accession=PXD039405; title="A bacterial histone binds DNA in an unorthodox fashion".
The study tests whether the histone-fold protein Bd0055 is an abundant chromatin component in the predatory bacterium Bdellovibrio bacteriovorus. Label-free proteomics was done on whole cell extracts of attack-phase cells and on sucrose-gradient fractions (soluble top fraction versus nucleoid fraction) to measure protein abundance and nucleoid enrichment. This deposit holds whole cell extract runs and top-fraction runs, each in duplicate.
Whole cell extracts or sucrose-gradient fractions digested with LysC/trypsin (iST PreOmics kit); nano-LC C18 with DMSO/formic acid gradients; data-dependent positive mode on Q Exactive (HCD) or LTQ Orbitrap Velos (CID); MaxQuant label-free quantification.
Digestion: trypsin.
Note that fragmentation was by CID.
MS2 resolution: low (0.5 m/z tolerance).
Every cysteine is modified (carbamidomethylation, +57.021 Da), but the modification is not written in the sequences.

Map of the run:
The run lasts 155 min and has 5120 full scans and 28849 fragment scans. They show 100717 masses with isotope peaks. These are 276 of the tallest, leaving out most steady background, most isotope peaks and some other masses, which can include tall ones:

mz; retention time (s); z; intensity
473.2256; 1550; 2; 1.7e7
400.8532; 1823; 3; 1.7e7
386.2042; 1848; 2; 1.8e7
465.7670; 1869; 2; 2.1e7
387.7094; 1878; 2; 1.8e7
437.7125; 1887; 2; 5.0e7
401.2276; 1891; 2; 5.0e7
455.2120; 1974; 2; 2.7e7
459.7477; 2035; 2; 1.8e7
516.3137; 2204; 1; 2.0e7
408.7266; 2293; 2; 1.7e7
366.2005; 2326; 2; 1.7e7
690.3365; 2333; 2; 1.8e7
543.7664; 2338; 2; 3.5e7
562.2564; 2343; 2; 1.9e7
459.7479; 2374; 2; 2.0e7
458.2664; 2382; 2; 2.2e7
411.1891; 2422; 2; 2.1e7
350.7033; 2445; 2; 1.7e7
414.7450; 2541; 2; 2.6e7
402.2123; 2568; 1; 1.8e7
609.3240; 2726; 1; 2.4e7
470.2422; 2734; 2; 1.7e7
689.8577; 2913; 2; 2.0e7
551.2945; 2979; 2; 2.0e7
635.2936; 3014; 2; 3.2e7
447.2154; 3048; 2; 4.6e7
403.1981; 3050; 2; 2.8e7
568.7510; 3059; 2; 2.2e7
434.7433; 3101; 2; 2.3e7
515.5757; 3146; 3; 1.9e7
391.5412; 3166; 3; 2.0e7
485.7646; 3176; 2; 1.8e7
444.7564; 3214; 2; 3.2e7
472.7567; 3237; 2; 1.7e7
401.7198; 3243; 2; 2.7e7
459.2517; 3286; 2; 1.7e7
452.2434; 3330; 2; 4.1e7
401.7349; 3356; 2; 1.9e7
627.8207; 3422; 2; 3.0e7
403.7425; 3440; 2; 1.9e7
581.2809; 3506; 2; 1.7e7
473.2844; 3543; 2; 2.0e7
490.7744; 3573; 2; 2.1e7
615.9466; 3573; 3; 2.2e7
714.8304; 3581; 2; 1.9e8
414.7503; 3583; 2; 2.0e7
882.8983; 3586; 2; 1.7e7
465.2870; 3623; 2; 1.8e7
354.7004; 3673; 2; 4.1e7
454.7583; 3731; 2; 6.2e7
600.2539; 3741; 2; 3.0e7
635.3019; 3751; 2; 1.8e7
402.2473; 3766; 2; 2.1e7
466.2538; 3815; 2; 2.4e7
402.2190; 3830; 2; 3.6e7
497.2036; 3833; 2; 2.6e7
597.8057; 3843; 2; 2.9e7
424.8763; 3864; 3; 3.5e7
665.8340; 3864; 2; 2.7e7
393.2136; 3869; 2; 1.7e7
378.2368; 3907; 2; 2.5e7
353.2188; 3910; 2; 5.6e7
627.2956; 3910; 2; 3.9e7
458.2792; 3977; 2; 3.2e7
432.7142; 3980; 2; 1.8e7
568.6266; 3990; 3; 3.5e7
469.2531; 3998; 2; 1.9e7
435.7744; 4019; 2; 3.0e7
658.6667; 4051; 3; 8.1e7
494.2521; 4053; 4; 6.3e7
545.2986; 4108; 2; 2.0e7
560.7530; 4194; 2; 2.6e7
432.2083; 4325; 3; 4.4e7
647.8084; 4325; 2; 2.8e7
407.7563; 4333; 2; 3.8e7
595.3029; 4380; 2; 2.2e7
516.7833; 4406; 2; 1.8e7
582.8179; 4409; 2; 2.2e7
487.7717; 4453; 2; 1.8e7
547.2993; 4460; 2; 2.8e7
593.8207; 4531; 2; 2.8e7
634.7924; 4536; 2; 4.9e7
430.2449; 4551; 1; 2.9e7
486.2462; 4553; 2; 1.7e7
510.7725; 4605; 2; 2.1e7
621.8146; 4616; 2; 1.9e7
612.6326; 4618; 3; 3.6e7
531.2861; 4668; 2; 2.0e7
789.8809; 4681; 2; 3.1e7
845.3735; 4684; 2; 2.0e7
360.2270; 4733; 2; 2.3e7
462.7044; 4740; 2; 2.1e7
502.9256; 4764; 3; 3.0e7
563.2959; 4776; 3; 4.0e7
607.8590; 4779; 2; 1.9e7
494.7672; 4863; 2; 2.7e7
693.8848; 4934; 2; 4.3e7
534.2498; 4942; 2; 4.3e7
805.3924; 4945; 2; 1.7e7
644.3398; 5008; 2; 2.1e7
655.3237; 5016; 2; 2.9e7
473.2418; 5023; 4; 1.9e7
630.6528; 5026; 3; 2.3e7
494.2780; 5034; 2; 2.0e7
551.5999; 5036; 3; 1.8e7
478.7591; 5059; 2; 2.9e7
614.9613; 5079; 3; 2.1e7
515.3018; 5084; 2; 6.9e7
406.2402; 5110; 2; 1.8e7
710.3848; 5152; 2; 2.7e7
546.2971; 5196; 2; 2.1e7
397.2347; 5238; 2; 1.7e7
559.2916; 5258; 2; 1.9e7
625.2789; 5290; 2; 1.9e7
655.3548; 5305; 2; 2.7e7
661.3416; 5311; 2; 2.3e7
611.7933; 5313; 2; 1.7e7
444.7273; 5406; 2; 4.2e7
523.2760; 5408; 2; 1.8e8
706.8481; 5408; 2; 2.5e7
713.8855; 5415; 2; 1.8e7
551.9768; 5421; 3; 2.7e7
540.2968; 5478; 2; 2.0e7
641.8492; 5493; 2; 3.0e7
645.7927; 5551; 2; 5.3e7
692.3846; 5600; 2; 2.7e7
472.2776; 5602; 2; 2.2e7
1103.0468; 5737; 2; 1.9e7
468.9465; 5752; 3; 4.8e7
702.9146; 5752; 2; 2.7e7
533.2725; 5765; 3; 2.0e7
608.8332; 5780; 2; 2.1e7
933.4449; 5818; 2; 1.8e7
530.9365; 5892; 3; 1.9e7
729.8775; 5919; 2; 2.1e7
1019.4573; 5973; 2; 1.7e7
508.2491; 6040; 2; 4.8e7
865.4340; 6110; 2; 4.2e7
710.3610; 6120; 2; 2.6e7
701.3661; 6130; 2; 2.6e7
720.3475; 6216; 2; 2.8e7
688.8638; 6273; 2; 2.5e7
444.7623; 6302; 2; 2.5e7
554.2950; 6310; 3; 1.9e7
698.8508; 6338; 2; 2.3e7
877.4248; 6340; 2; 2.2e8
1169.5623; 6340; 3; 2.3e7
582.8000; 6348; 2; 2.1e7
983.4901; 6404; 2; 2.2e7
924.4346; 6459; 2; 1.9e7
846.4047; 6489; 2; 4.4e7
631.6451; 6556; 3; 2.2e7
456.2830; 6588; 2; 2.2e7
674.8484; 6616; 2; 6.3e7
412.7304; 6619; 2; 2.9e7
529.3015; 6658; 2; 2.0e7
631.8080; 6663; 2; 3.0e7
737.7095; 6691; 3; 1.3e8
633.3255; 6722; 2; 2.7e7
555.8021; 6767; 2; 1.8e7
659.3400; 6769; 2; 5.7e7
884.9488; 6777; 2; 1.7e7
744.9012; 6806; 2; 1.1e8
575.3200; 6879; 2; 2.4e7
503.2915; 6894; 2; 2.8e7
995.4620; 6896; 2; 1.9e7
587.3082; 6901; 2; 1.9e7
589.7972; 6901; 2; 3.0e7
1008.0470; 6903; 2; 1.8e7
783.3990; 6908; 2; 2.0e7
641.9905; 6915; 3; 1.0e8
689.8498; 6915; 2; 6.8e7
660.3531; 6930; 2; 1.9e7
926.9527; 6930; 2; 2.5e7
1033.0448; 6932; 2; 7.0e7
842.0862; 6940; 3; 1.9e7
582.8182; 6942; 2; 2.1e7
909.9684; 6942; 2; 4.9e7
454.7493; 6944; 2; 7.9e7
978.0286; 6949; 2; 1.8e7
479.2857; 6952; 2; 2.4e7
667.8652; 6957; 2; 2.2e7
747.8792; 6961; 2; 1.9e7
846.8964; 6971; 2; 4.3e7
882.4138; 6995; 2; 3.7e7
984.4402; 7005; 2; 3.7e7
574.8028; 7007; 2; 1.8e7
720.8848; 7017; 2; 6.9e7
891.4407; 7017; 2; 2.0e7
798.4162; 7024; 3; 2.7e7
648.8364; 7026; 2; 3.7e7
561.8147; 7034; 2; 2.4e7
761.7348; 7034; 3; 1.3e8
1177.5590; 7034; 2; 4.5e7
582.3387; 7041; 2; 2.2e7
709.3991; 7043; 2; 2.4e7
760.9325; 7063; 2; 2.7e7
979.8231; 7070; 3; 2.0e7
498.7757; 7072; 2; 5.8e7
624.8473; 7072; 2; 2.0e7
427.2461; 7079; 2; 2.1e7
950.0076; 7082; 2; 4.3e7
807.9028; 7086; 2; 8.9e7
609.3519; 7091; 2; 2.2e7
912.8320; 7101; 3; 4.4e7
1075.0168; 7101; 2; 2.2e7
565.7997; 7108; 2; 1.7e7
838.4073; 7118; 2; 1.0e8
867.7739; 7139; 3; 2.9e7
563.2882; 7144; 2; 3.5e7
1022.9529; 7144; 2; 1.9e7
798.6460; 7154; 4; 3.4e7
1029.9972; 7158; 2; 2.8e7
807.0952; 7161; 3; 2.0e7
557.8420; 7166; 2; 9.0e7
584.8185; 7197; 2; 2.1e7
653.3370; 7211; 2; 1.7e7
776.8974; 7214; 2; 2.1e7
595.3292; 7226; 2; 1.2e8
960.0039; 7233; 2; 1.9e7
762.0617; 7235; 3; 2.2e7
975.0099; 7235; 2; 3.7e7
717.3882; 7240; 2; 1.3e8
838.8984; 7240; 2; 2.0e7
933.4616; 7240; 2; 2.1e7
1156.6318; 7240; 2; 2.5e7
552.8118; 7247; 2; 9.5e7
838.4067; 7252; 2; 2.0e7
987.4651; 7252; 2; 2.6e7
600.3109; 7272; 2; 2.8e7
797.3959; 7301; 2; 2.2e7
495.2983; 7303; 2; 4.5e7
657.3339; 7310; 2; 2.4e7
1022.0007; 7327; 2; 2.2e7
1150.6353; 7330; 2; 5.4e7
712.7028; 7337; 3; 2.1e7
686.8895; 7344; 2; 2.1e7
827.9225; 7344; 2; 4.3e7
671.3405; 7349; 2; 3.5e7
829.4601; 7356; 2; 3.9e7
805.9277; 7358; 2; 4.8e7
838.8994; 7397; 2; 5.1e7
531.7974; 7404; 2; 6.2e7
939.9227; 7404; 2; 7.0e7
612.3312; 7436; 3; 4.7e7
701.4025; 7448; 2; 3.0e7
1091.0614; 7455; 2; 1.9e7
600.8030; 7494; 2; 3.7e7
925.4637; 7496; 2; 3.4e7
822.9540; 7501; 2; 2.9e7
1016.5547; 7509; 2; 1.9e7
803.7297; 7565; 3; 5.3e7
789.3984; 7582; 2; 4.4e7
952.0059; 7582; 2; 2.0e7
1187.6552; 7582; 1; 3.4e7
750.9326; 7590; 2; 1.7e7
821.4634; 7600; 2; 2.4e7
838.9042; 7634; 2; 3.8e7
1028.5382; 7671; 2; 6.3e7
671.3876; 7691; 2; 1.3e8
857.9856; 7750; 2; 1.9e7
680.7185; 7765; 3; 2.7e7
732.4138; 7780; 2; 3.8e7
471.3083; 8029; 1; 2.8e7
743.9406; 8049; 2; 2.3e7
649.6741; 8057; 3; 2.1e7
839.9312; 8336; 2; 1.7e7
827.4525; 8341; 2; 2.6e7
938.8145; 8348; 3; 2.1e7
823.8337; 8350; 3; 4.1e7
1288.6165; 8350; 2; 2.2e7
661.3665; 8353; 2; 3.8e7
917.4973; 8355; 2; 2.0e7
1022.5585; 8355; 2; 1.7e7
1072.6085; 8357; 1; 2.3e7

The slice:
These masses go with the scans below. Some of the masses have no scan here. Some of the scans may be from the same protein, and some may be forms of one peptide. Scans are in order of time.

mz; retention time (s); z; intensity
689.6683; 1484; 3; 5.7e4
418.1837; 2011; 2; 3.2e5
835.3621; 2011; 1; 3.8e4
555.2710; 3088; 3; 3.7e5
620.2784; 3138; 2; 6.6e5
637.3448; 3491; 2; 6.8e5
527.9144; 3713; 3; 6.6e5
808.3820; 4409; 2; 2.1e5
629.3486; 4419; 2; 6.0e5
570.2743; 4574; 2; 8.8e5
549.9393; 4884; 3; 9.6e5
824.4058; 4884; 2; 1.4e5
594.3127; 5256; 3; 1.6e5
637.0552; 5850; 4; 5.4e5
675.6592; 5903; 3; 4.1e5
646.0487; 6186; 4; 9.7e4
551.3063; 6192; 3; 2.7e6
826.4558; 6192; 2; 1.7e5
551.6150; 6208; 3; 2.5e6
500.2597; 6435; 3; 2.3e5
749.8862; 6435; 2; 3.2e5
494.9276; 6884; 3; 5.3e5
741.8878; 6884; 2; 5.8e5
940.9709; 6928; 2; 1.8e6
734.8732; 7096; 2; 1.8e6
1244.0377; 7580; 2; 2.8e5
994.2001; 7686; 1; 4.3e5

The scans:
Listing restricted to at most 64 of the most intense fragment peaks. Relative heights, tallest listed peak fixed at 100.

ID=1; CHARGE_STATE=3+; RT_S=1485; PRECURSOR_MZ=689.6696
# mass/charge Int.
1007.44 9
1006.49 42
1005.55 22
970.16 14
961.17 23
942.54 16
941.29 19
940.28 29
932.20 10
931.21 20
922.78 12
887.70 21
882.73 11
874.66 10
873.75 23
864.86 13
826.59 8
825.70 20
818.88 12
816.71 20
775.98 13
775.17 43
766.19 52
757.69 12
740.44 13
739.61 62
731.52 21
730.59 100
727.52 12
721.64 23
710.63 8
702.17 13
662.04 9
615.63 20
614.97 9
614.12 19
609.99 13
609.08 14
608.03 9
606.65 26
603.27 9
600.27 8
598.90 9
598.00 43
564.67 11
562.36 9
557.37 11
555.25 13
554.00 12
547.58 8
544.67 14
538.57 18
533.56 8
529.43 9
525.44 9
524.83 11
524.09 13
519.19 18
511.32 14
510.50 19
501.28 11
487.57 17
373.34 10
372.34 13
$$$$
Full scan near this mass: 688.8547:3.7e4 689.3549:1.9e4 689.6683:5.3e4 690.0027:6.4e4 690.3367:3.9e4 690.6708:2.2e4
Annotation: no assignments
Best hit: none found

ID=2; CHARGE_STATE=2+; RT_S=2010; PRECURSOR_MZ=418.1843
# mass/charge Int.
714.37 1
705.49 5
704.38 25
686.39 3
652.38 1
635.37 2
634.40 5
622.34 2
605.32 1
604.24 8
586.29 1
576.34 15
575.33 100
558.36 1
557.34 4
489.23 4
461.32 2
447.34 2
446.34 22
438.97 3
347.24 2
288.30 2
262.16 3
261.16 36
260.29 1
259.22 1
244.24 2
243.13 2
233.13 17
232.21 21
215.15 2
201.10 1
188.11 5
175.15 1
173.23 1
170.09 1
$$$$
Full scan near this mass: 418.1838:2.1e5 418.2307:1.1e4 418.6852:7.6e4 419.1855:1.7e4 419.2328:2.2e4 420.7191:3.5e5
Annotation: y2 +GR (232.21), y3 +D (347.24), y4 +V (446.34), y5 +E (575.33), y6 +E (704.38), b2 +ME (261.16), b4 +EV (489.23), b5 +D (604.24), y5-H2O (557.34), y6-H2O (686.39), b2-H2O (243.13), y4 isotope (447.34), y5 isotope (576.34), b5 isotope (605.32), y6 isotope (705.49)
Best hit: MEEVDGR
Probability correct: 99%
Protein: 30S ribosomal protein S1 (rpsA, Q6MNP5)

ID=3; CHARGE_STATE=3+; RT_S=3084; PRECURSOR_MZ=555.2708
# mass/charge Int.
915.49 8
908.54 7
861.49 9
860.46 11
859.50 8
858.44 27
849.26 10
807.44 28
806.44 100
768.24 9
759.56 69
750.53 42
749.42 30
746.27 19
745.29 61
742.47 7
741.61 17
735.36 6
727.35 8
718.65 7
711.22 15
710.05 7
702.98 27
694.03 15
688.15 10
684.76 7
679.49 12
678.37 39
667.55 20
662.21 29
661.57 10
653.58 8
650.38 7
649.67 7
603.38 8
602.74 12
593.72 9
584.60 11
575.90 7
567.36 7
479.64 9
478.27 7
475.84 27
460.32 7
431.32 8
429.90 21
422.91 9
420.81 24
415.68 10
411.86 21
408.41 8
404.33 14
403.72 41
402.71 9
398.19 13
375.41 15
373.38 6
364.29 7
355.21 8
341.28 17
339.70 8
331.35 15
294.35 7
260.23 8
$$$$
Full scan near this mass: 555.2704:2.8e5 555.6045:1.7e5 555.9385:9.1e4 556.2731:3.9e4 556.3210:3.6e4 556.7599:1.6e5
Annotation: y2 +LK (260.23), y3 +A (331.35), y6 +M(+15.99)AE (678.37), y6++ (339.70), y7 +A (749.42), y7++ (375.41), y8 +G (806.44), y8++ (403.72), y12++ (575.90), b8 (745.29), b8++ (373.38), b9 +L (858.44), b9++ (429.90), b10 +G (915.49), b13++ +AM(+15.99)A (602.74), b14++ +E (667.55), b15++ +A (702.98), b16++ +L (759.56), b8-H2O (727.35), b8-H2O++ (364.29), b9-H2O++ (420.81), b15-H2O++ (694.03), b16-H2O++ (750.53), y6 isotope (679.49), b8 isotope (746.27), y8 isotope (807.44), b9 isotope (859.50)
Best hit: SHSTTSSGLGAM(+15.99)AEALK
Probability correct: 99%
Protein: 30S ribosomal protein S1 (rpsA, Q6MNP5)

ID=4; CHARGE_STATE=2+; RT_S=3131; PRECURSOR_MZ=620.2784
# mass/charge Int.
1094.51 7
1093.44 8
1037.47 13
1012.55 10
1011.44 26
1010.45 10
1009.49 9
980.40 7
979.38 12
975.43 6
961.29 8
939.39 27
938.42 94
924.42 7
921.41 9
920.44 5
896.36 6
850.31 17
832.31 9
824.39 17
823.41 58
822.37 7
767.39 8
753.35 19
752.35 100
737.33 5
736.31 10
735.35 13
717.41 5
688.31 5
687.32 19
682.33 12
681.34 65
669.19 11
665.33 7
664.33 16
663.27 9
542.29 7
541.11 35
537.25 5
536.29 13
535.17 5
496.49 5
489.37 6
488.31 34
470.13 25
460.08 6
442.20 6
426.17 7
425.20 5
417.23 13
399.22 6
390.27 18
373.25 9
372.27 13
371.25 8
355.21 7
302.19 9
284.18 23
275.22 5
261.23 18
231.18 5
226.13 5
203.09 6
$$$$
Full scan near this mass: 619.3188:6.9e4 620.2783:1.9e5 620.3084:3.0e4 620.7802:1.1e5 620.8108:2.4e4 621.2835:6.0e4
Annotation: y2 +NK (261.23), y3 +E (390.27), y5 +QY (681.34), y6 +A (752.35), y7 +A (823.41), y8 +D (938.42), y9 +V (1037.47), b2 +DS (203.09), b3 +V (302.19), b4 +D (417.23), b5 +A (488.31), b7 +AQ (687.32), b8 +Y (850.31), b9 +E (979.38), b10 +N (1093.44), y3-H2O (372.27), y4-H2O (535.17), y4-NH3 (536.29), y5-NH3 (664.33), y6-NH3 (735.35), y8-H2O (920.44), y8-NH3 (921.41), b3-H2O (284.18), b4-H2O (399.22), b8-H2O (832.31), a8 (822.37), b5-H2O or y8++ (470.13), b5 isotope (489.37), y4-NH3 isotope (537.25), y5-NH3 isotope (665.33), y5 isotope (682.33), b7 isotope (688.31), y6 isotope (753.35), y7 isotope (824.39), y8 isotope (939.39), b9 isotope (980.40), b10 isotope (1094.51)
Best hit: DSVDAAQYENK
Probability correct: 98%
Protein: 30S ribosomal protein S1 (rpsA, Q6MNP5)

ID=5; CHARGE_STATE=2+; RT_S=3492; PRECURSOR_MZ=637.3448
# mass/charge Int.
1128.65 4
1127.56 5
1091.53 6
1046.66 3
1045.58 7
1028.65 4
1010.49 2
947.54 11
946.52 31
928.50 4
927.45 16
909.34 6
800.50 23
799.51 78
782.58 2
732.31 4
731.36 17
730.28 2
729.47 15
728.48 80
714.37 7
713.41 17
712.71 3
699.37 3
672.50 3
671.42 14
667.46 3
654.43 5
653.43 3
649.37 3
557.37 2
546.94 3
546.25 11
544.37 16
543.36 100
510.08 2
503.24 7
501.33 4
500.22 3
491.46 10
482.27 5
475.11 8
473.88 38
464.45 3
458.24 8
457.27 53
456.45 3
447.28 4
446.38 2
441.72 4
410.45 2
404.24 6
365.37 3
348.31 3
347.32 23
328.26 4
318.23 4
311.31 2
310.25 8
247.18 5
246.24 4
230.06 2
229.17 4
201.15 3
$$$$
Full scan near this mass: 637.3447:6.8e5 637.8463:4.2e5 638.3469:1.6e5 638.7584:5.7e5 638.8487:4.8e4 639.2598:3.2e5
Annotation: y2 +VK (246.24), y3 +T (347.32), y4 +V (446.38), y5 +P (543.36), y6 +Q (671.42), y7 +G (728.48), y8 +A (799.51), y9 +M(+15.99) (946.52), y9++ (473.88), y10 +V (1045.58), b3 +EVV (328.26), b5 +M(+15.99)A (546.25), b7 +GQ (731.36), b9 +PV (927.45), b11 +TV (1127.56), y6-H2O (653.43), y6-NH3 (654.43), b3-H2O (310.25), b4-H2O (457.27), b7-H2O (713.41), b10-H2O (1010.49), a2 (201.15), a4 (447.28), y5 isotope (544.37), y6 isotope (672.50), y7 isotope (729.47), b7 isotope (732.31), y8 isotope (800.50), y9 isotope (947.54), y10 isotope (1046.66), b11 isotope (1128.65)
Best hit: EVVM(+15.99)AGQPVTVK
Probability correct: 99%
Protein: 30S ribosomal protein S1 (rpsA, Q6MNP5)

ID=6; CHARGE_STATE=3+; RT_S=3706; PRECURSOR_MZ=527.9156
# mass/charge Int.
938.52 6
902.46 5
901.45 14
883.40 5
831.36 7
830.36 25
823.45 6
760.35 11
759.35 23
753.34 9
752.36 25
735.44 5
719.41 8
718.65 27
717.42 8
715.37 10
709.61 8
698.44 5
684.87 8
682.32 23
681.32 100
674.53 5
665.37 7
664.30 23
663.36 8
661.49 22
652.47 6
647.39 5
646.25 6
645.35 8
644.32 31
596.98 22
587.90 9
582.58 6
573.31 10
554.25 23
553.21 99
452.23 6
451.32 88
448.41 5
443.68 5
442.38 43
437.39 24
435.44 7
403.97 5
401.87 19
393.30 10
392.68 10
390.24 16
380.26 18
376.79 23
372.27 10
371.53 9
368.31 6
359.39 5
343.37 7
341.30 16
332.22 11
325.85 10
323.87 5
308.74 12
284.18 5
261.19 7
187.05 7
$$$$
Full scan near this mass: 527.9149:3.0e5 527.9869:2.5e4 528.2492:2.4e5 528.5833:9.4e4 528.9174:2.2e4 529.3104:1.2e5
Relative to scan 4, the neutral mass is about 342.18 Da heavier. The peaks in common include scan 4's y2, y3, y5, y6, y7 and y8. Shifted by that mass: scan 4's b3 to 644.32 (b5 here), b4 to 759.35 (b6 here), b5 to 830.36 (b7 here).
Annotation: y2 +NK (261.19), y3 +E (390.24), y4 +Y (553.21), y5 +Q (681.32), y5++ (341.30), y6 +A (752.36), y6++ (376.79), y7 +A (823.45), y8 +D (938.52), y12++ (698.44), b5 (644.32), b6 +D (759.35), b6++ (380.26), b7 +A (830.36), b8 +A (901.45), b8++ (451.32), b10++ +QY (596.98), b11++ +E (661.49), b12++ +N (718.65), y5-H2O (663.36), y5-NH3 (664.30), b8-H2O (883.40), b8-H2O++ (442.38), b10-H2O++ (587.90), y4 isotope (554.25), b5 isotope (645.35), y5-NH3 isotope (665.37), y5 isotope (682.32), y6 isotope (753.34), b6 isotope (760.35), b7 isotope (831.36), b8 isotope (902.46)
Best hit: WRDSVDAAQYENK
Probability correct: 99%
Protein: 30S ribosomal protein S1 (rpsA, Q6MNP5)

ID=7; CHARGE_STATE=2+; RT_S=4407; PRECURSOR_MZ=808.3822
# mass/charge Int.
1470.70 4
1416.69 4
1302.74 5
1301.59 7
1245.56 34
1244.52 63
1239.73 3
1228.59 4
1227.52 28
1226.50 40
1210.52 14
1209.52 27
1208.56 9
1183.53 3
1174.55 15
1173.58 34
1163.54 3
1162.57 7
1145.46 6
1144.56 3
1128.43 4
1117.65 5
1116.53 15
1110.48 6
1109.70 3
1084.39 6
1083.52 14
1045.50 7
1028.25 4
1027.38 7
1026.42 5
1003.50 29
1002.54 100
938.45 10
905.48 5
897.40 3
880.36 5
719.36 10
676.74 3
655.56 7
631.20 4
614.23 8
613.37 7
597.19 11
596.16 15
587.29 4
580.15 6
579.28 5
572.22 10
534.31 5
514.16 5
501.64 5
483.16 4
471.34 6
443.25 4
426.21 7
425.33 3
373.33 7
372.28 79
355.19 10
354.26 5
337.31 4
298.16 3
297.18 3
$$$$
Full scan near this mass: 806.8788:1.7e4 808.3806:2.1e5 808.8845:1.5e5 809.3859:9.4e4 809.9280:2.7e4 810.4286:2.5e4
Annotation: y3 +PQK (372.28), y4 +V (471.34), y5 +T (572.22), y6 +M(+15.99) (719.36), y7 +W (905.48), y8 +P (1002.54), y9 +N (1116.53), y10 +G (1173.58), y10++ (587.29), y12 +GA (1301.59), y13 +D (1416.69), b5 (443.25), b7 +GN (614.23), b9 +PW (897.40), b11 +M(+15.99)T (1145.46), y14-NH3 (1470.70), b3-H2O (297.18), b3-NH3 (298.16), b5-NH3 (426.21), b6-NH3 (483.16), b7-H2O (596.16), b9-NH3 (880.36), b10-H2O (1026.42), b10-NH3 (1027.38), b11-NH3 (1128.43), b12-H2O (1226.50), y3-NH3 or b4-NH3 (355.19), y11 or b12 (1244.52), y3 isotope (373.33), y8 isotope (1003.50), b10-NH3 isotope (1028.25), y9 isotope (1117.65), y10 isotope (1174.55), y12 isotope (1302.74)
Best hit: QADGAGNPWM(+15.99)TVPQK
Probability correct: 99%
Protein: 30S ribosomal protein S1 (rpsA, Q6MNP5)

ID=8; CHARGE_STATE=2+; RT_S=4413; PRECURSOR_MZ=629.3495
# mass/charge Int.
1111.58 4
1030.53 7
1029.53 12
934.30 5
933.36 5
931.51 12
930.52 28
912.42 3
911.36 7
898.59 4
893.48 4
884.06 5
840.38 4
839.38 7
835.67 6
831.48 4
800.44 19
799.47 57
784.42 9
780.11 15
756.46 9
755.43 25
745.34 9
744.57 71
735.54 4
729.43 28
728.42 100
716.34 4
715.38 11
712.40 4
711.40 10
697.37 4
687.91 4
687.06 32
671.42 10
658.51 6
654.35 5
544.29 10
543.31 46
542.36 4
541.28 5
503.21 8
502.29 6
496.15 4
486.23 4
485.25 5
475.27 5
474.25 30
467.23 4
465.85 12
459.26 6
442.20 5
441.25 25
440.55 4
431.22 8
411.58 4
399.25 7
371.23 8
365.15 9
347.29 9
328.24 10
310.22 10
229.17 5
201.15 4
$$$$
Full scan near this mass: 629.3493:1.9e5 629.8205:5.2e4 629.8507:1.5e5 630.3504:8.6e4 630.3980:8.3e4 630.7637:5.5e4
Compared with scan 5, the neutral mass is about 15.99 Da lighter. Recurring here: scan 5's b3, y3, y5, y6, y7 and y8. Shifted by that mass, divided by the ion's charge: scan 5's b7 to 715.38, b9 to 911.36, y9 to 930.52, y9++ to 465.85, y10 to 1029.53.
Annotation: y3 +TVK (347.29), y5 +PV (543.31), y6 +Q (671.42), y7 +G (728.42), y8 +A (799.47), y9 +M (930.52), y9++ (465.85), y10 +V (1029.53), b3 +EVV (328.24), b4 +M (459.26), b7 +AGQ (715.38), b9 +PV (911.36), y6-NH3 (654.35), y7-NH3 (711.40), b3-H2O (310.22), b4-H2O (441.25), b7-H2O (697.37), b9-H2O (893.48), a2 (201.15), a4 (431.22), a5 (502.29), a8 (784.42), y5 isotope (544.29), y7-NH3 isotope (712.40), b7 isotope (716.34), y7 isotope (729.43), y8 isotope (800.44), y9 isotope (931.51), y10 isotope (1030.53)
Best hit: EVVMAGQPVTVK
Probability correct: 99%
Protein: 30S ribosomal protein S1 (rpsA, Q6MNP5)

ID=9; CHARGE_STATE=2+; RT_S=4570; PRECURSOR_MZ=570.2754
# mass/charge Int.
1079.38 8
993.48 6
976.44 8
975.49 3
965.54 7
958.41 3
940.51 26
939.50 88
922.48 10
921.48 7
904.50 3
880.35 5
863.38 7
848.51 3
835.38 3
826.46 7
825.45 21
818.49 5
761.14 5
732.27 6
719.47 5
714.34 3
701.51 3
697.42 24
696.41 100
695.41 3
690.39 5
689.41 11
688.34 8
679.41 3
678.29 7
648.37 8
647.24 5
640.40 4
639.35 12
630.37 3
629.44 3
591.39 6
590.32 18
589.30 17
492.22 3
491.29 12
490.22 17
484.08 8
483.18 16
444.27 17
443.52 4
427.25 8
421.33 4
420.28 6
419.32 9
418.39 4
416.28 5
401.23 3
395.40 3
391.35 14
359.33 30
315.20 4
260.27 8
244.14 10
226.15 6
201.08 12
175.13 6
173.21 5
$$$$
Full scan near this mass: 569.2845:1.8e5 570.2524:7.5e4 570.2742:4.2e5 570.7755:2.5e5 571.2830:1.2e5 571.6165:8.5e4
Annotation: y2 +LK (260.27), y3 +M (391.35), y5 +TF (639.35), y6 +G (696.41), y7 +E (825.45), y8 +N (939.50), b2 +AE (201.08), b3 +N (315.20), b4 +E (444.27), b8 (880.35), b9 +L (993.48), y8-H2O (921.48), y8-NH3 (922.48), b4-NH3 (427.25), b5-H2O (483.18), b7-NH3 (732.27), b8-NH3 (863.38), b9-H2O (975.49), b9-NH3 (976.44), a2 (173.21), a4 (416.28), y5 isotope (640.40), y6 isotope (697.42), y7 isotope (826.46), y8 isotope (940.51)
Best hit: AENEGTFMLK
Probability correct: 98%
Protein: 30S ribosomal protein S1 (rpsA, Q6MNP5)

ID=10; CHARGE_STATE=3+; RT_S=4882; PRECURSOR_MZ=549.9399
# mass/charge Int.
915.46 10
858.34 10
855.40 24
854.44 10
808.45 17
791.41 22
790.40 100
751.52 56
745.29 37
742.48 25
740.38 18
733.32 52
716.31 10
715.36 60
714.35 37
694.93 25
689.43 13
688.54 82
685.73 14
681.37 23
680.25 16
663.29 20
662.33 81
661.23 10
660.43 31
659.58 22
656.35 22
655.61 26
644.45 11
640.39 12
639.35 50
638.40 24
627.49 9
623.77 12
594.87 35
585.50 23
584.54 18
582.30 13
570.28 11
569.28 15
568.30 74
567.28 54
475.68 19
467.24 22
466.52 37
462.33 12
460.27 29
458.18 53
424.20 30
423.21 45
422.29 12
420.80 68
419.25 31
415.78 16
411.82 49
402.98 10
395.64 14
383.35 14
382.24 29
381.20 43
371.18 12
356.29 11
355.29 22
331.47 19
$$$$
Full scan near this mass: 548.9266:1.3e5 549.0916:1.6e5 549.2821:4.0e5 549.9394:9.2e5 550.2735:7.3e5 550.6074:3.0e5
Compared with scan 3, this peptide measures about 15.99 Da lighter. The peaks in common include scan 3's b8, b9 and b10. Moved by the same mass, divided by the ion's charge: that scan's b13++ to 594.87, b15++ to 694.93, b16++ to 751.52, y6 to 662.33, y7 to 733.32.
Annotation: y4 (460.27), y6 +MA (662.33), y7 +A (733.32), y8 +G (790.40), y8++ (395.64), b8 (745.29), b9 +L (858.34), b10 +G (915.46), b10++ (458.18), b13++ +AMA (594.87), b15++ +EA (694.93), b16++ +L (751.52), y6 isotope (663.29), y8 isotope (791.41)
Best hit: SHSTTSSGLGAMAEALK
Probability correct: 99%
Protein: 30S ribosomal protein S1 (rpsA, Q6MNP5)

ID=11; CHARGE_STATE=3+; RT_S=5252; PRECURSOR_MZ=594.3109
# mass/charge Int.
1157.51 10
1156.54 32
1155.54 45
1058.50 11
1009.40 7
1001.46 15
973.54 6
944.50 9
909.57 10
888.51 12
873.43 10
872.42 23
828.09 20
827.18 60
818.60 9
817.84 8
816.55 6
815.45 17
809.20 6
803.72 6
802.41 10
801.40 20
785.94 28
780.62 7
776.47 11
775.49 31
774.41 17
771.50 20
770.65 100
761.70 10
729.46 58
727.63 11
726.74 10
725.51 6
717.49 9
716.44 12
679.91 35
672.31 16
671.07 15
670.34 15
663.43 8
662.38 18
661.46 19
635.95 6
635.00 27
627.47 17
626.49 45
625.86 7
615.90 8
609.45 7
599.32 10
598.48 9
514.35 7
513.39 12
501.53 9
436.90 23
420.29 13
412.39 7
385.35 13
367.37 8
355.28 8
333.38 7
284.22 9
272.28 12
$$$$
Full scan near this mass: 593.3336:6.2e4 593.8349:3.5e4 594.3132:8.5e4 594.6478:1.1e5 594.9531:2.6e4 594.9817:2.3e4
Annotation: y2 +WK (333.38), y3 +S (420.29), y5 +DH (672.31), y6 +E (801.40), y7 +A (872.42), y7++ (436.90), y8 +E (1001.46), y8++ (501.53), y9 +G (1058.50), y10 +P (1155.54), y11++ +L (635.00), y12++ +A (670.34), y14++ +SL (770.65), y15++ +I (827.18), b5 (513.39), b6 +L (626.49), b8 +PG (780.62), b9 +E (909.57), y11-H2O++ (625.86), y12-H2O++ (661.46), b6-NH3 (609.45), a6 (598.48), b6 isotope (627.47), y6 isotope (802.41), y7 isotope (873.43), y10 isotope (1156.54)
Best hit: KISLALPGEAEDHSWK
Probability correct: 99%
Protein: 30S ribosomal protein S1 (rpsA, Q6MNP5)

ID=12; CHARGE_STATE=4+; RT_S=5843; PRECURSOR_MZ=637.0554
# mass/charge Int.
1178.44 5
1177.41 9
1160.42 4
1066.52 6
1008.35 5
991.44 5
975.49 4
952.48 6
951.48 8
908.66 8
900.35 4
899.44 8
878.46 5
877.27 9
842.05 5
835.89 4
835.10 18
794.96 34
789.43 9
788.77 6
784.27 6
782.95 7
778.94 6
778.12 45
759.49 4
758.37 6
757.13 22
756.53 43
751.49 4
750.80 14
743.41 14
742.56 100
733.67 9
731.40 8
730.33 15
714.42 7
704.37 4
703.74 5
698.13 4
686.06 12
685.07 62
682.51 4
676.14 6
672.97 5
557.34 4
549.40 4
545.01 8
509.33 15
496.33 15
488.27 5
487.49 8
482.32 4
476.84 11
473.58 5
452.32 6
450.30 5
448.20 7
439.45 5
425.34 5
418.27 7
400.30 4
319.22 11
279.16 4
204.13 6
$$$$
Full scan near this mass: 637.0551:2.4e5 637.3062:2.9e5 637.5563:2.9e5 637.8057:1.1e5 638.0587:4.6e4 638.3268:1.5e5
Annotation: no assignments
Best hit: no confident match

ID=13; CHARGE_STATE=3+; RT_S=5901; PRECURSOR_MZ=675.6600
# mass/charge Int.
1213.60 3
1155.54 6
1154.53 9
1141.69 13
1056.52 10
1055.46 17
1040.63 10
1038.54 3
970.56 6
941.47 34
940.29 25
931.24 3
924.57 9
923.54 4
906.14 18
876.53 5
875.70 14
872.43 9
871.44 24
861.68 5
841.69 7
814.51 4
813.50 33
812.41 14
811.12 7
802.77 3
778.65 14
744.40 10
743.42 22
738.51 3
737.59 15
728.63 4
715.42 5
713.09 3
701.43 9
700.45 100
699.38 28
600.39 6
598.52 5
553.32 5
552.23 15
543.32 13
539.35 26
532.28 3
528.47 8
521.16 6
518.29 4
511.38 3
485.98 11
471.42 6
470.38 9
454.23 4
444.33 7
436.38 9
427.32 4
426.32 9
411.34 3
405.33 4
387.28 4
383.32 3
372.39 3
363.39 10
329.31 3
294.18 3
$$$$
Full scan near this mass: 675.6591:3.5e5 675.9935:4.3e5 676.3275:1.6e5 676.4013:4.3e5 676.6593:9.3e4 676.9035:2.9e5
Annotation: y3 +EEK (405.33), y4 +F (552.23), y5 +M(+15.99) (699.38), y6 +I (812.41), y8 +DQ (1055.46), y8++ (528.47), y9 +V (1154.53), b3 +RGD (329.31), b4 +D (444.33), b7 +VTV (743.42), b7++ (372.39), b8 +Q (871.44), b8++ (436.38), b9 +V (970.56), b9++ (485.98), b11 +DQ (1213.60), b13++ +IM(+15.99) (737.59), b14++ +F (811.12), b15++ +E (875.70), y3-H2O (387.28), a7 (715.42), b5 or b10++ (543.32), b16++ or y7 (940.29), y4 isotope (553.32), b7 isotope (744.40), b8 isotope (872.43), y8 isotope (1056.52), y9 isotope (1155.54)
Best hit: RGDDVTVQVDQIM(+15.99)FEEK
Probability correct: 99%
Protein: 30S ribosomal protein S1 (rpsA, Q6MNP5)

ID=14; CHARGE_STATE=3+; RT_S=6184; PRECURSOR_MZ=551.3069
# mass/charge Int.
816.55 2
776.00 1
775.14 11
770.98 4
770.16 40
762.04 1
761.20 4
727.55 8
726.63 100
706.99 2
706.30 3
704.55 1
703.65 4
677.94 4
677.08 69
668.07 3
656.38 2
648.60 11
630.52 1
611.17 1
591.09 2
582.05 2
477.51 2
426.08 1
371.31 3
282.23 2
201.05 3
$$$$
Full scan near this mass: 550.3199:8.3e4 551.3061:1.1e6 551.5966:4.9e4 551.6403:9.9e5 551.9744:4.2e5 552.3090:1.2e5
Annotation: y8 (816.55), y11++ +QVH (591.09), y12++ +D (648.60), y13++ +G (677.08), y14++ +V (726.63), y15++ +S (770.16), b2 +LS (201.05), y13-H2O++ (668.07), y15-H2O++ (761.20), b3-H2O (282.23)
Best hit: LSVGDQVHGEILSIGK
Probability correct: 99%
Protein: 30S ribosomal protein S1 (rpsA, Q6MNP5)

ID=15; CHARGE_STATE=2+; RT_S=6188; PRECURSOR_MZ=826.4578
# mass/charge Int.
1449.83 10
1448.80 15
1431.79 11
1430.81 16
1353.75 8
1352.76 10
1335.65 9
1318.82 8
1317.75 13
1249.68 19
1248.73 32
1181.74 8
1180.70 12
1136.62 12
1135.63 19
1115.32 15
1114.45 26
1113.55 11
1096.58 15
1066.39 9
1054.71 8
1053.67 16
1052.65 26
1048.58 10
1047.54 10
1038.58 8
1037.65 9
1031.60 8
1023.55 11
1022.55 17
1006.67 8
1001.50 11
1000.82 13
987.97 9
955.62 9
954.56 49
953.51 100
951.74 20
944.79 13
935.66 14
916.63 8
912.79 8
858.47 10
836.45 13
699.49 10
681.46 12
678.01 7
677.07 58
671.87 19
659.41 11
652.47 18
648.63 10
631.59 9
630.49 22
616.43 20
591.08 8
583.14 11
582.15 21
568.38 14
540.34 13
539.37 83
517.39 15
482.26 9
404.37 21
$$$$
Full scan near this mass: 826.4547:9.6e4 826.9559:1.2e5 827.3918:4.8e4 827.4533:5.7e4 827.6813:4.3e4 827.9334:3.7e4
Same neutral mass as scan 14, in a different charge state and at about the same time. Recurring here: that scan's y11++, y12++ and y13++.
Annotation: y4 (404.37), y5 +L (517.39), y6 +I (630.49), y9 +HGE (953.51), y10 +V (1052.65), y11 +Q (1180.70), y11++ (591.08), y12++ +D (648.63), y13 +G (1352.76), y13++ (677.07), b7 (699.49), b8 +H (836.45), b10 +GE (1022.55), b11 +I (1135.63), b12 +L (1248.73), b13 +S (1335.65), b14 +I (1448.80), b7-H2O (681.46), b13-H2O (1317.75), b14-H2O (1430.81), y6 isotope (631.59), y9 isotope (954.56), b10 isotope (1023.55), y10 isotope (1053.67), b11 isotope (1136.62), y11 isotope (1181.74), b12 isotope (1249.68), b13-H2O isotope (1318.82), y13 isotope (1353.75), b14 isotope (1449.83)
Best hit: LSVGDQVHGEILSIGK
Probability correct: 99%
Protein: 30S ribosomal protein S1 (rpsA, Q6MNP5)

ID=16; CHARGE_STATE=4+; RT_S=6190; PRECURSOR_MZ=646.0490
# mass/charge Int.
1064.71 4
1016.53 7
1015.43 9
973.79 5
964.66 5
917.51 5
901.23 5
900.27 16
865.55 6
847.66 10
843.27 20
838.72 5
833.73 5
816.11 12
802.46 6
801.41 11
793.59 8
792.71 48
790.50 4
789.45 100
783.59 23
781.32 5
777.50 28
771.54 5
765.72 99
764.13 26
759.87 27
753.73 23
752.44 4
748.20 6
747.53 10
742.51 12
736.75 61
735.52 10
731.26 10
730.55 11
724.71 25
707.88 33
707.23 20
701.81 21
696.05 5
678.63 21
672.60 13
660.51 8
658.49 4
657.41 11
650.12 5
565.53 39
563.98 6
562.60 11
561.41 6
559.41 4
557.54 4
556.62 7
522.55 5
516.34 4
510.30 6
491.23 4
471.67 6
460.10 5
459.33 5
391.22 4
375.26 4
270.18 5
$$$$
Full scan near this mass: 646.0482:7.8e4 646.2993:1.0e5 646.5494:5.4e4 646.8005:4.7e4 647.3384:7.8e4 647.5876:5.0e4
Annotation: y4 (516.34), y12++ (707.23), y13++ +G (735.52), y14++ +G (764.13), y15++ +G (792.71), y16++ +T (843.27), y16+++ (562.60), y17++ +N (900.27), y19+++ +SF (678.63), y21+++ +SS (736.75), y22+++ +S (765.72), y23+++ +A (789.45), b4 (375.26), b3-H2O (270.18)
Best hit: DTASSSSFNTGGGPSDHYLALHFGR
Probability correct: 99%
Protein: Outer membrane protein beta-barrel domain-containing protein (Bd1100, Q6MNX7)

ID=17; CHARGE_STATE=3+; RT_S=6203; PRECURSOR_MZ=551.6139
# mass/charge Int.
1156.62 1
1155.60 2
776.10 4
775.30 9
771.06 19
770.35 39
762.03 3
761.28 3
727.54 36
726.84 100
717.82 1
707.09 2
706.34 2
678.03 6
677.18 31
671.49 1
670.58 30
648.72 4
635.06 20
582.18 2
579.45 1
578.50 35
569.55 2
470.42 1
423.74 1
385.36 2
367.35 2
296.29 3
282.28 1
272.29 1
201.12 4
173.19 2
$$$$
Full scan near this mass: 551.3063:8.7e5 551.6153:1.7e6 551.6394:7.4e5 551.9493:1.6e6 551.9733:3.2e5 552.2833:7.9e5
Relative to scan 11, this peptide measures about 128.09 Da lighter. The peaks in common include scan 11's y10, y11++, y12++ and y14++. Shifted by that mass: scan 11's b5 to 385.36 (b4 here).
Annotation: y10 (1155.60), y10++ (578.50), y11++ +L (635.06), y12++ +A (670.58), y13++ +L (726.84), y14++ +S (770.35), b2 +IS (201.12), b4 +LA (385.36), y10-H2O++ (569.55), b3-H2O (296.29), b4-H2O (367.35), y10 isotope (1156.62)
Best hit: ISLALPGEAEDHSWK
Probability correct: 90%
Protein: 30S ribosomal protein S1 (rpsA, Q6MNP5)

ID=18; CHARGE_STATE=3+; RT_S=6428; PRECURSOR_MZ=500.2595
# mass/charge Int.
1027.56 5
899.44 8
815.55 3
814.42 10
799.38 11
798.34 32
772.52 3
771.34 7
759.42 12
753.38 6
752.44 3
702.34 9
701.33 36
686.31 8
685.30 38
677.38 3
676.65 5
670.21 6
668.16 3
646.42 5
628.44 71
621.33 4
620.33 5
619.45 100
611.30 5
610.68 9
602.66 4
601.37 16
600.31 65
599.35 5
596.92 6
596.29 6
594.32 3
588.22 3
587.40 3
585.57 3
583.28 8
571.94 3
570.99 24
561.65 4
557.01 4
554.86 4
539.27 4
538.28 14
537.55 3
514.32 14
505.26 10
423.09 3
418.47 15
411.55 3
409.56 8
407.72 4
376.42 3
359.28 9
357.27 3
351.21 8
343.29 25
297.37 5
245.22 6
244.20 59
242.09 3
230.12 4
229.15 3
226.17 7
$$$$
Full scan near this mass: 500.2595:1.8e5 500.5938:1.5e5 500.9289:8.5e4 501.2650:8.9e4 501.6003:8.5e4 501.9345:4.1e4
Annotation: y2 +PK (244.20), y3 +D (359.28), y5 +QL (600.31), y6 +T (701.33), y6++ (351.21), y7 +I (814.42), y7++ (407.72), y9++ +FM(+15.99) (554.86), b4 (538.28), b5 +M(+15.99) (685.30), b5++ (343.29), b6 +I (798.34), b7 +T (899.44), b8 +Q (1027.56), b8++ (514.32), b9++ +L (570.99), b10++ +D (628.44), y2-H2O (226.17), y5-NH3 (583.28), b8-H2O++ (505.26), b10-H2O++ (619.45), b4 isotope (539.27), y5 isotope (601.37), b5 isotope (686.31), y6 isotope (702.34), b6 isotope (799.38), y7 isotope (815.55)
Best hit: KFDFM(+15.99)ITQLDPK
Probability correct: 99%
Protein: 30S ribosomal protein S1 (rpsA, Q6MNP5)

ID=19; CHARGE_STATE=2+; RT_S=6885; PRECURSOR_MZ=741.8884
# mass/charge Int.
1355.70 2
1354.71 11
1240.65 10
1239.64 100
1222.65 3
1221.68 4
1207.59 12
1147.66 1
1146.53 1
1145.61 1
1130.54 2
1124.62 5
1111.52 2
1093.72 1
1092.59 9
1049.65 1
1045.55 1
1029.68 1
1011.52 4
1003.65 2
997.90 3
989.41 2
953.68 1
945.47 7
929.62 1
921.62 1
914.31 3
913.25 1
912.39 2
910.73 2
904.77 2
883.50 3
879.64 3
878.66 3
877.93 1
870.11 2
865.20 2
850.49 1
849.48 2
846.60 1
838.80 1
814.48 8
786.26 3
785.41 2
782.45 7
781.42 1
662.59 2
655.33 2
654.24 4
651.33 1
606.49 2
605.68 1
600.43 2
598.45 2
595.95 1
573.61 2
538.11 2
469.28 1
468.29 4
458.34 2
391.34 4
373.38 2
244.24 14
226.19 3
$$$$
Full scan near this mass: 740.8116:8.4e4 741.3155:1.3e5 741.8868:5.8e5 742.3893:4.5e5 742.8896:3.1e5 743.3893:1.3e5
Against scan 18, the neutral mass is about 15.99 Da lighter. Recurring here: that scan's y2 and y7. Shifted by that mass: that scan's b6 to 782.45, b7 to 883.50, b8 to 1011.52.
Annotation: y2 +PK (244.24), y7 (814.48), y8 +M (945.47), y9 +F (1092.59), y10 +D (1207.59), y11 +F (1354.71), b3 +KFD (391.34), b6 +FMI (782.45), b7 +T (883.50), b8 +Q (1011.52), b9 +L (1124.62), b10 +D (1239.64), y2-H2O (226.19), b10-H2O (1221.68), y9 isotope (1093.72), b10 isotope (1240.65), y11 isotope (1355.70)
Best hit: KFDFMITQLDPK
Probability correct: 99%
Protein: 30S ribosomal protein S1 (rpsA, Q6MNP5)

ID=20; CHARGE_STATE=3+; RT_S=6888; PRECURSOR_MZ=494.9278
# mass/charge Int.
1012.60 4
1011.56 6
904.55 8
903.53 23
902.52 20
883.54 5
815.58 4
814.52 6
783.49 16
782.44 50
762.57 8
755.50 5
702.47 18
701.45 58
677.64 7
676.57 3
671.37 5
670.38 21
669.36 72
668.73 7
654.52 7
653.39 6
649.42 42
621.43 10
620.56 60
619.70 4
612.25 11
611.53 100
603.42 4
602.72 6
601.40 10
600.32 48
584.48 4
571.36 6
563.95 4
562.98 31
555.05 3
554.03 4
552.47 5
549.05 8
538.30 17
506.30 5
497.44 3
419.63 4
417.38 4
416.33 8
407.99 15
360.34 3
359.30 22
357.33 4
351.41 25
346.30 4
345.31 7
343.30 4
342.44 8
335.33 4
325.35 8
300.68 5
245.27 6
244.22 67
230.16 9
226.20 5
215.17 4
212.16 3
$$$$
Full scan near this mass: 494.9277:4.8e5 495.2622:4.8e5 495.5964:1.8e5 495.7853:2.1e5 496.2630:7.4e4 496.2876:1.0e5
The same neutral mass as scan 19, in a different charge state and at about the same time. Shared peaks include scan 19's b6, b7, b8, y2 and y7.
Annotation: y2 +PK (244.22), y3 +D (359.30), y5 +QL (600.32), y5++ (300.68), y6 +T (701.45), y6++ (351.41), y7 +I (814.52), y7++ (407.99), b4 (538.30), b5 +M (669.36), b6 +I (782.44), b7 +T (883.54), b8 +Q (1011.56), b8++ (506.30), b9++ +L (562.98), b10++ +D (620.56), y2-H2O (226.20), b10-H2O++ (611.53), y3 isotope (360.34), y5 isotope (601.40), b5 isotope (670.38), y6 isotope (702.47), b6 isotope (783.49), y7 isotope (815.58), b8 isotope (1012.60)
Best hit: KFDFMITQLDPK
Probability correct: 99%
Protein: 30S ribosomal protein S1 (rpsA, Q6MNP5)

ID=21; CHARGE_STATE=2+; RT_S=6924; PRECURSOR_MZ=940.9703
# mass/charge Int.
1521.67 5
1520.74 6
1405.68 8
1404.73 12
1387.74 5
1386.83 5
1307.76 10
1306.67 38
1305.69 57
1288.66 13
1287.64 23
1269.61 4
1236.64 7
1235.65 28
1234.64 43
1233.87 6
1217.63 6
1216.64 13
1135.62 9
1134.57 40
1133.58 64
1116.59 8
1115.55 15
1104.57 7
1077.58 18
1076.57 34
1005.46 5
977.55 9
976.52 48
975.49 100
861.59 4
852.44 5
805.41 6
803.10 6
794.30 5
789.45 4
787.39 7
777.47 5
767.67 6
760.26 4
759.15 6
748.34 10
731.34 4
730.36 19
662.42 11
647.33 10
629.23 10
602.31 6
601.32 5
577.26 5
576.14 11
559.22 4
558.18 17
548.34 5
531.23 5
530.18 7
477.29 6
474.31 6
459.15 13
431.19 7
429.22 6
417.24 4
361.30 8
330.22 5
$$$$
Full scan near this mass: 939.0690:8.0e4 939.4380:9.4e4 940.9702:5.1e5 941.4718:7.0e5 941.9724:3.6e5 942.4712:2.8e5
Annotation: y3 +LTK (361.30), y4 +I (474.31), y6 +GM (662.42), y9 +PTD (975.49), y10 +T (1076.57), y11 +G (1133.58), y12 +T (1234.64), y13 +A (1305.69), y14 +V (1404.73), b3 +EEA (330.22), b4 +F (477.29), b5 +V (576.14), b6 +A (647.33), b7 +T (748.34), b8 +G (805.41), b11 +TPT (1104.57), b15 (1520.74), y11-H2O (1115.55), y12-H2O (1216.64), y13-H2O (1287.64), y14-H2O (1386.83), b4-H2O (459.15), b5-H2O (558.18), b6-H2O (629.23), b7-H2O (730.36), b8-H2O (787.39), a5 (548.34), b5 isotope (577.26), y9 isotope (976.52), y10 isotope (1077.58), y11 isotope (1134.57), y12 isotope (1235.65), y13 isotope (1306.67), y14 isotope (1405.68), b15 isotope (1521.67)
Best hit: EEAFVATGTPTDGMILTK
Probability correct: 99%
Protein: 30S ribosomal protein S1 (rpsA, Q6MNP5)

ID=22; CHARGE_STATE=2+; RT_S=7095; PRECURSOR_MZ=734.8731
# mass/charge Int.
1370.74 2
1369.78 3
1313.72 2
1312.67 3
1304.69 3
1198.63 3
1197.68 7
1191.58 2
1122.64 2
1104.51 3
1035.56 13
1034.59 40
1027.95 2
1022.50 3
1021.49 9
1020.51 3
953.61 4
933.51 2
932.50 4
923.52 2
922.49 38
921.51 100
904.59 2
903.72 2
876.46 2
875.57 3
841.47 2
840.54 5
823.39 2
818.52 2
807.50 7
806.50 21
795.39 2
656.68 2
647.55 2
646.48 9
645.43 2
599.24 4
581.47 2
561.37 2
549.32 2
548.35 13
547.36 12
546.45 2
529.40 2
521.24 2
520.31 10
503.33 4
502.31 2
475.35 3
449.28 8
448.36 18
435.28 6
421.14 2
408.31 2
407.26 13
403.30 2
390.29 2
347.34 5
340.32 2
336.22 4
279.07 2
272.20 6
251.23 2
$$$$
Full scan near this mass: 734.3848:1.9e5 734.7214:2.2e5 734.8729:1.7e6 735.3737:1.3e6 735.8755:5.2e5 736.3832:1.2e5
Annotation: y3 +SIK (347.34), y4 +T (448.36), y5 +V (547.36), y6 +V (646.48), y7 +C (806.50), y8 +D (921.51), y9 +I (1034.59), y10 +Y (1197.68), y11 +D (1312.67), y12 +G (1369.78), b3 +VGD (272.20), b4 +Y (435.28), b5 +I (548.35), b7 +DC (823.39), b9 +VV (1021.49), b6-H2O (645.43), b10-H2O (1104.51), b12-H2O (1304.69), a4 (407.26), a5 (520.31), b5 isotope (549.32), y6 isotope (647.55), y7 isotope (807.50), b9 isotope (1022.50), y9 isotope (1035.56), y10 isotope (1198.63), y11 isotope (1313.72), y12 isotope (1370.74)
Best hit: VGDYIDCVVTSIK
Probability correct: 99%
Protein: 30S ribosomal protein S1 (rpsA, Q6MNP5)

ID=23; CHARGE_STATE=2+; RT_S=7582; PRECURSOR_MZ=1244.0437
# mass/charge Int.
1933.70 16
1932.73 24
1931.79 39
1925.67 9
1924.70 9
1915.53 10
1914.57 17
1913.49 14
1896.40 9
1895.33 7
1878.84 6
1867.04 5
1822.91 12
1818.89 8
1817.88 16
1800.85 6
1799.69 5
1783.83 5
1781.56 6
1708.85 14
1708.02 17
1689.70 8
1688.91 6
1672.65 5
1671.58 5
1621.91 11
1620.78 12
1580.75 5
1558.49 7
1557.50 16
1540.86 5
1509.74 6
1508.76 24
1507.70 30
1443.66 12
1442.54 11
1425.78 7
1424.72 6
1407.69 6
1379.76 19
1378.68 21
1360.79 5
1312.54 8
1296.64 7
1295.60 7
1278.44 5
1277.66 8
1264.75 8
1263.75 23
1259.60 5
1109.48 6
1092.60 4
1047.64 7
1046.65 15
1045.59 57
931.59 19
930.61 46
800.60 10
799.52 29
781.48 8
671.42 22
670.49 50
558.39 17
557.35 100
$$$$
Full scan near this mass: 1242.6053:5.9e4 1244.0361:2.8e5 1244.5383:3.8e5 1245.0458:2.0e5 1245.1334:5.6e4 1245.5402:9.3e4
Annotation: y5 (557.35), y6 +L (670.49), y7 +E (799.52), y8 +M (930.61), y9 +D (1045.59), y11 +AF (1263.75), y12 +D (1378.68), y13 +E (1507.70), y14 +L (1620.78), y15 +S (1708.02), y16 +D (1822.91), b11 (1109.48), b13 +DA (1295.60), b14 +F (1442.54), b16 +DM (1688.91), b17 +E (1817.88), y7-H2O (781.48), y12-H2O (1360.79), b11-NH3 (1092.60), b13-H2O (1277.66), b14-H2O (1424.72), b14-NH3 (1425.78), b16-NH3 (1671.58), b17-H2O (1799.69), b17-NH3 (1800.85), y5 isotope (558.39), y6 isotope (671.42), y7 isotope (800.60), y8 isotope (931.59), y9 isotope (1046.65), y11 isotope (1264.75), b13 isotope (1296.64), y12 isotope (1379.76), y13 isotope (1508.76), y14 isotope (1621.91), b16-NH3 isotope (1672.65), y15 isotope (1708.85), b17 isotope (1818.89)
Best hit: GSM(+15.99)NASTDSLEDAFDMELPVEGR
Probability correct: 99%
Protein: 30S ribosomal protein S1 (rpsA, Q6MNP5)

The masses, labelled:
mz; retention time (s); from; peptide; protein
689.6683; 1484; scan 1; no label; -
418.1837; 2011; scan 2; MEEVDGR; rpsA
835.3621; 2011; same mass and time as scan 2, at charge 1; MEEVDGR; rpsA
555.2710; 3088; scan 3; SHSTTSSGLGAM(+15.99)AEALK; rpsA
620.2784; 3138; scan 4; DSVDAAQYENK; rpsA
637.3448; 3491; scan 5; EVVM(+15.99)AGQPVTVK; rpsA
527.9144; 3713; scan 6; WRDSVDAAQYENK; rpsA
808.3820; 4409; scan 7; QADGAGNPWM(+15.99)TVPQK; rpsA
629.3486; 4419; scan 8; EVVMAGQPVTVK; rpsA
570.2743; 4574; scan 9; AENEGTFMLK; rpsA
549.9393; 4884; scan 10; SHSTTSSGLGAMAEALK; rpsA
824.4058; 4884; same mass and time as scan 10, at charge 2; SHSTTSSGLGAMAEALK; rpsA
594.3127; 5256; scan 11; KISLALPGEAEDHSWK; rpsA
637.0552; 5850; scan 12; no label; -
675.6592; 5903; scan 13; RGDDVTVQVDQIM(+15.99)FEEK; rpsA
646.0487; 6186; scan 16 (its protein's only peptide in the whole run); DTASSSSFNTGGGPSDHYLALHFGR; Outer membrane protein beta-barrel domain-containing protein (Q6MNX7) (rests on one peptide)
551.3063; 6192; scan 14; LSVGDQVHGEILSIGK; rpsA
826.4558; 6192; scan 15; LSVGDQVHGEILSIGK; rpsA
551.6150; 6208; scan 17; ISLALPGEAEDHSWK; rpsA
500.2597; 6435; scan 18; KFDFM(+15.99)ITQLDPK; rpsA
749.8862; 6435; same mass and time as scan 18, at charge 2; KFDFM(+15.99)ITQLDPK; rpsA
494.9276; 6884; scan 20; KFDFMITQLDPK; rpsA
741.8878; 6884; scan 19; KFDFMITQLDPK; rpsA
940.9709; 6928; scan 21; EEAFVATGTPTDGMILTK; rpsA
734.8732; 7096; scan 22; VGDYIDCVVTSIK; rpsA
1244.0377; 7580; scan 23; GSM(+15.99)NASTDSLEDAFDMELPVEGR; rpsA
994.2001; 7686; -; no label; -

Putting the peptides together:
- Scans 2, 3, 4, 5, 6, 7, 8, 9, 10, 11, 13, 14, 15, 17, 18, 19, 20, 21, 22 and 23: 15 peptides of 30S ribosomal protein S1 (rpsA, Q6MNP5). These scans cover residues 35-68, 81-93, 103-125, 165-176, 193-202, 248-259, 263-269, 278-292, 328-340 and 342-391 of its 398 residues.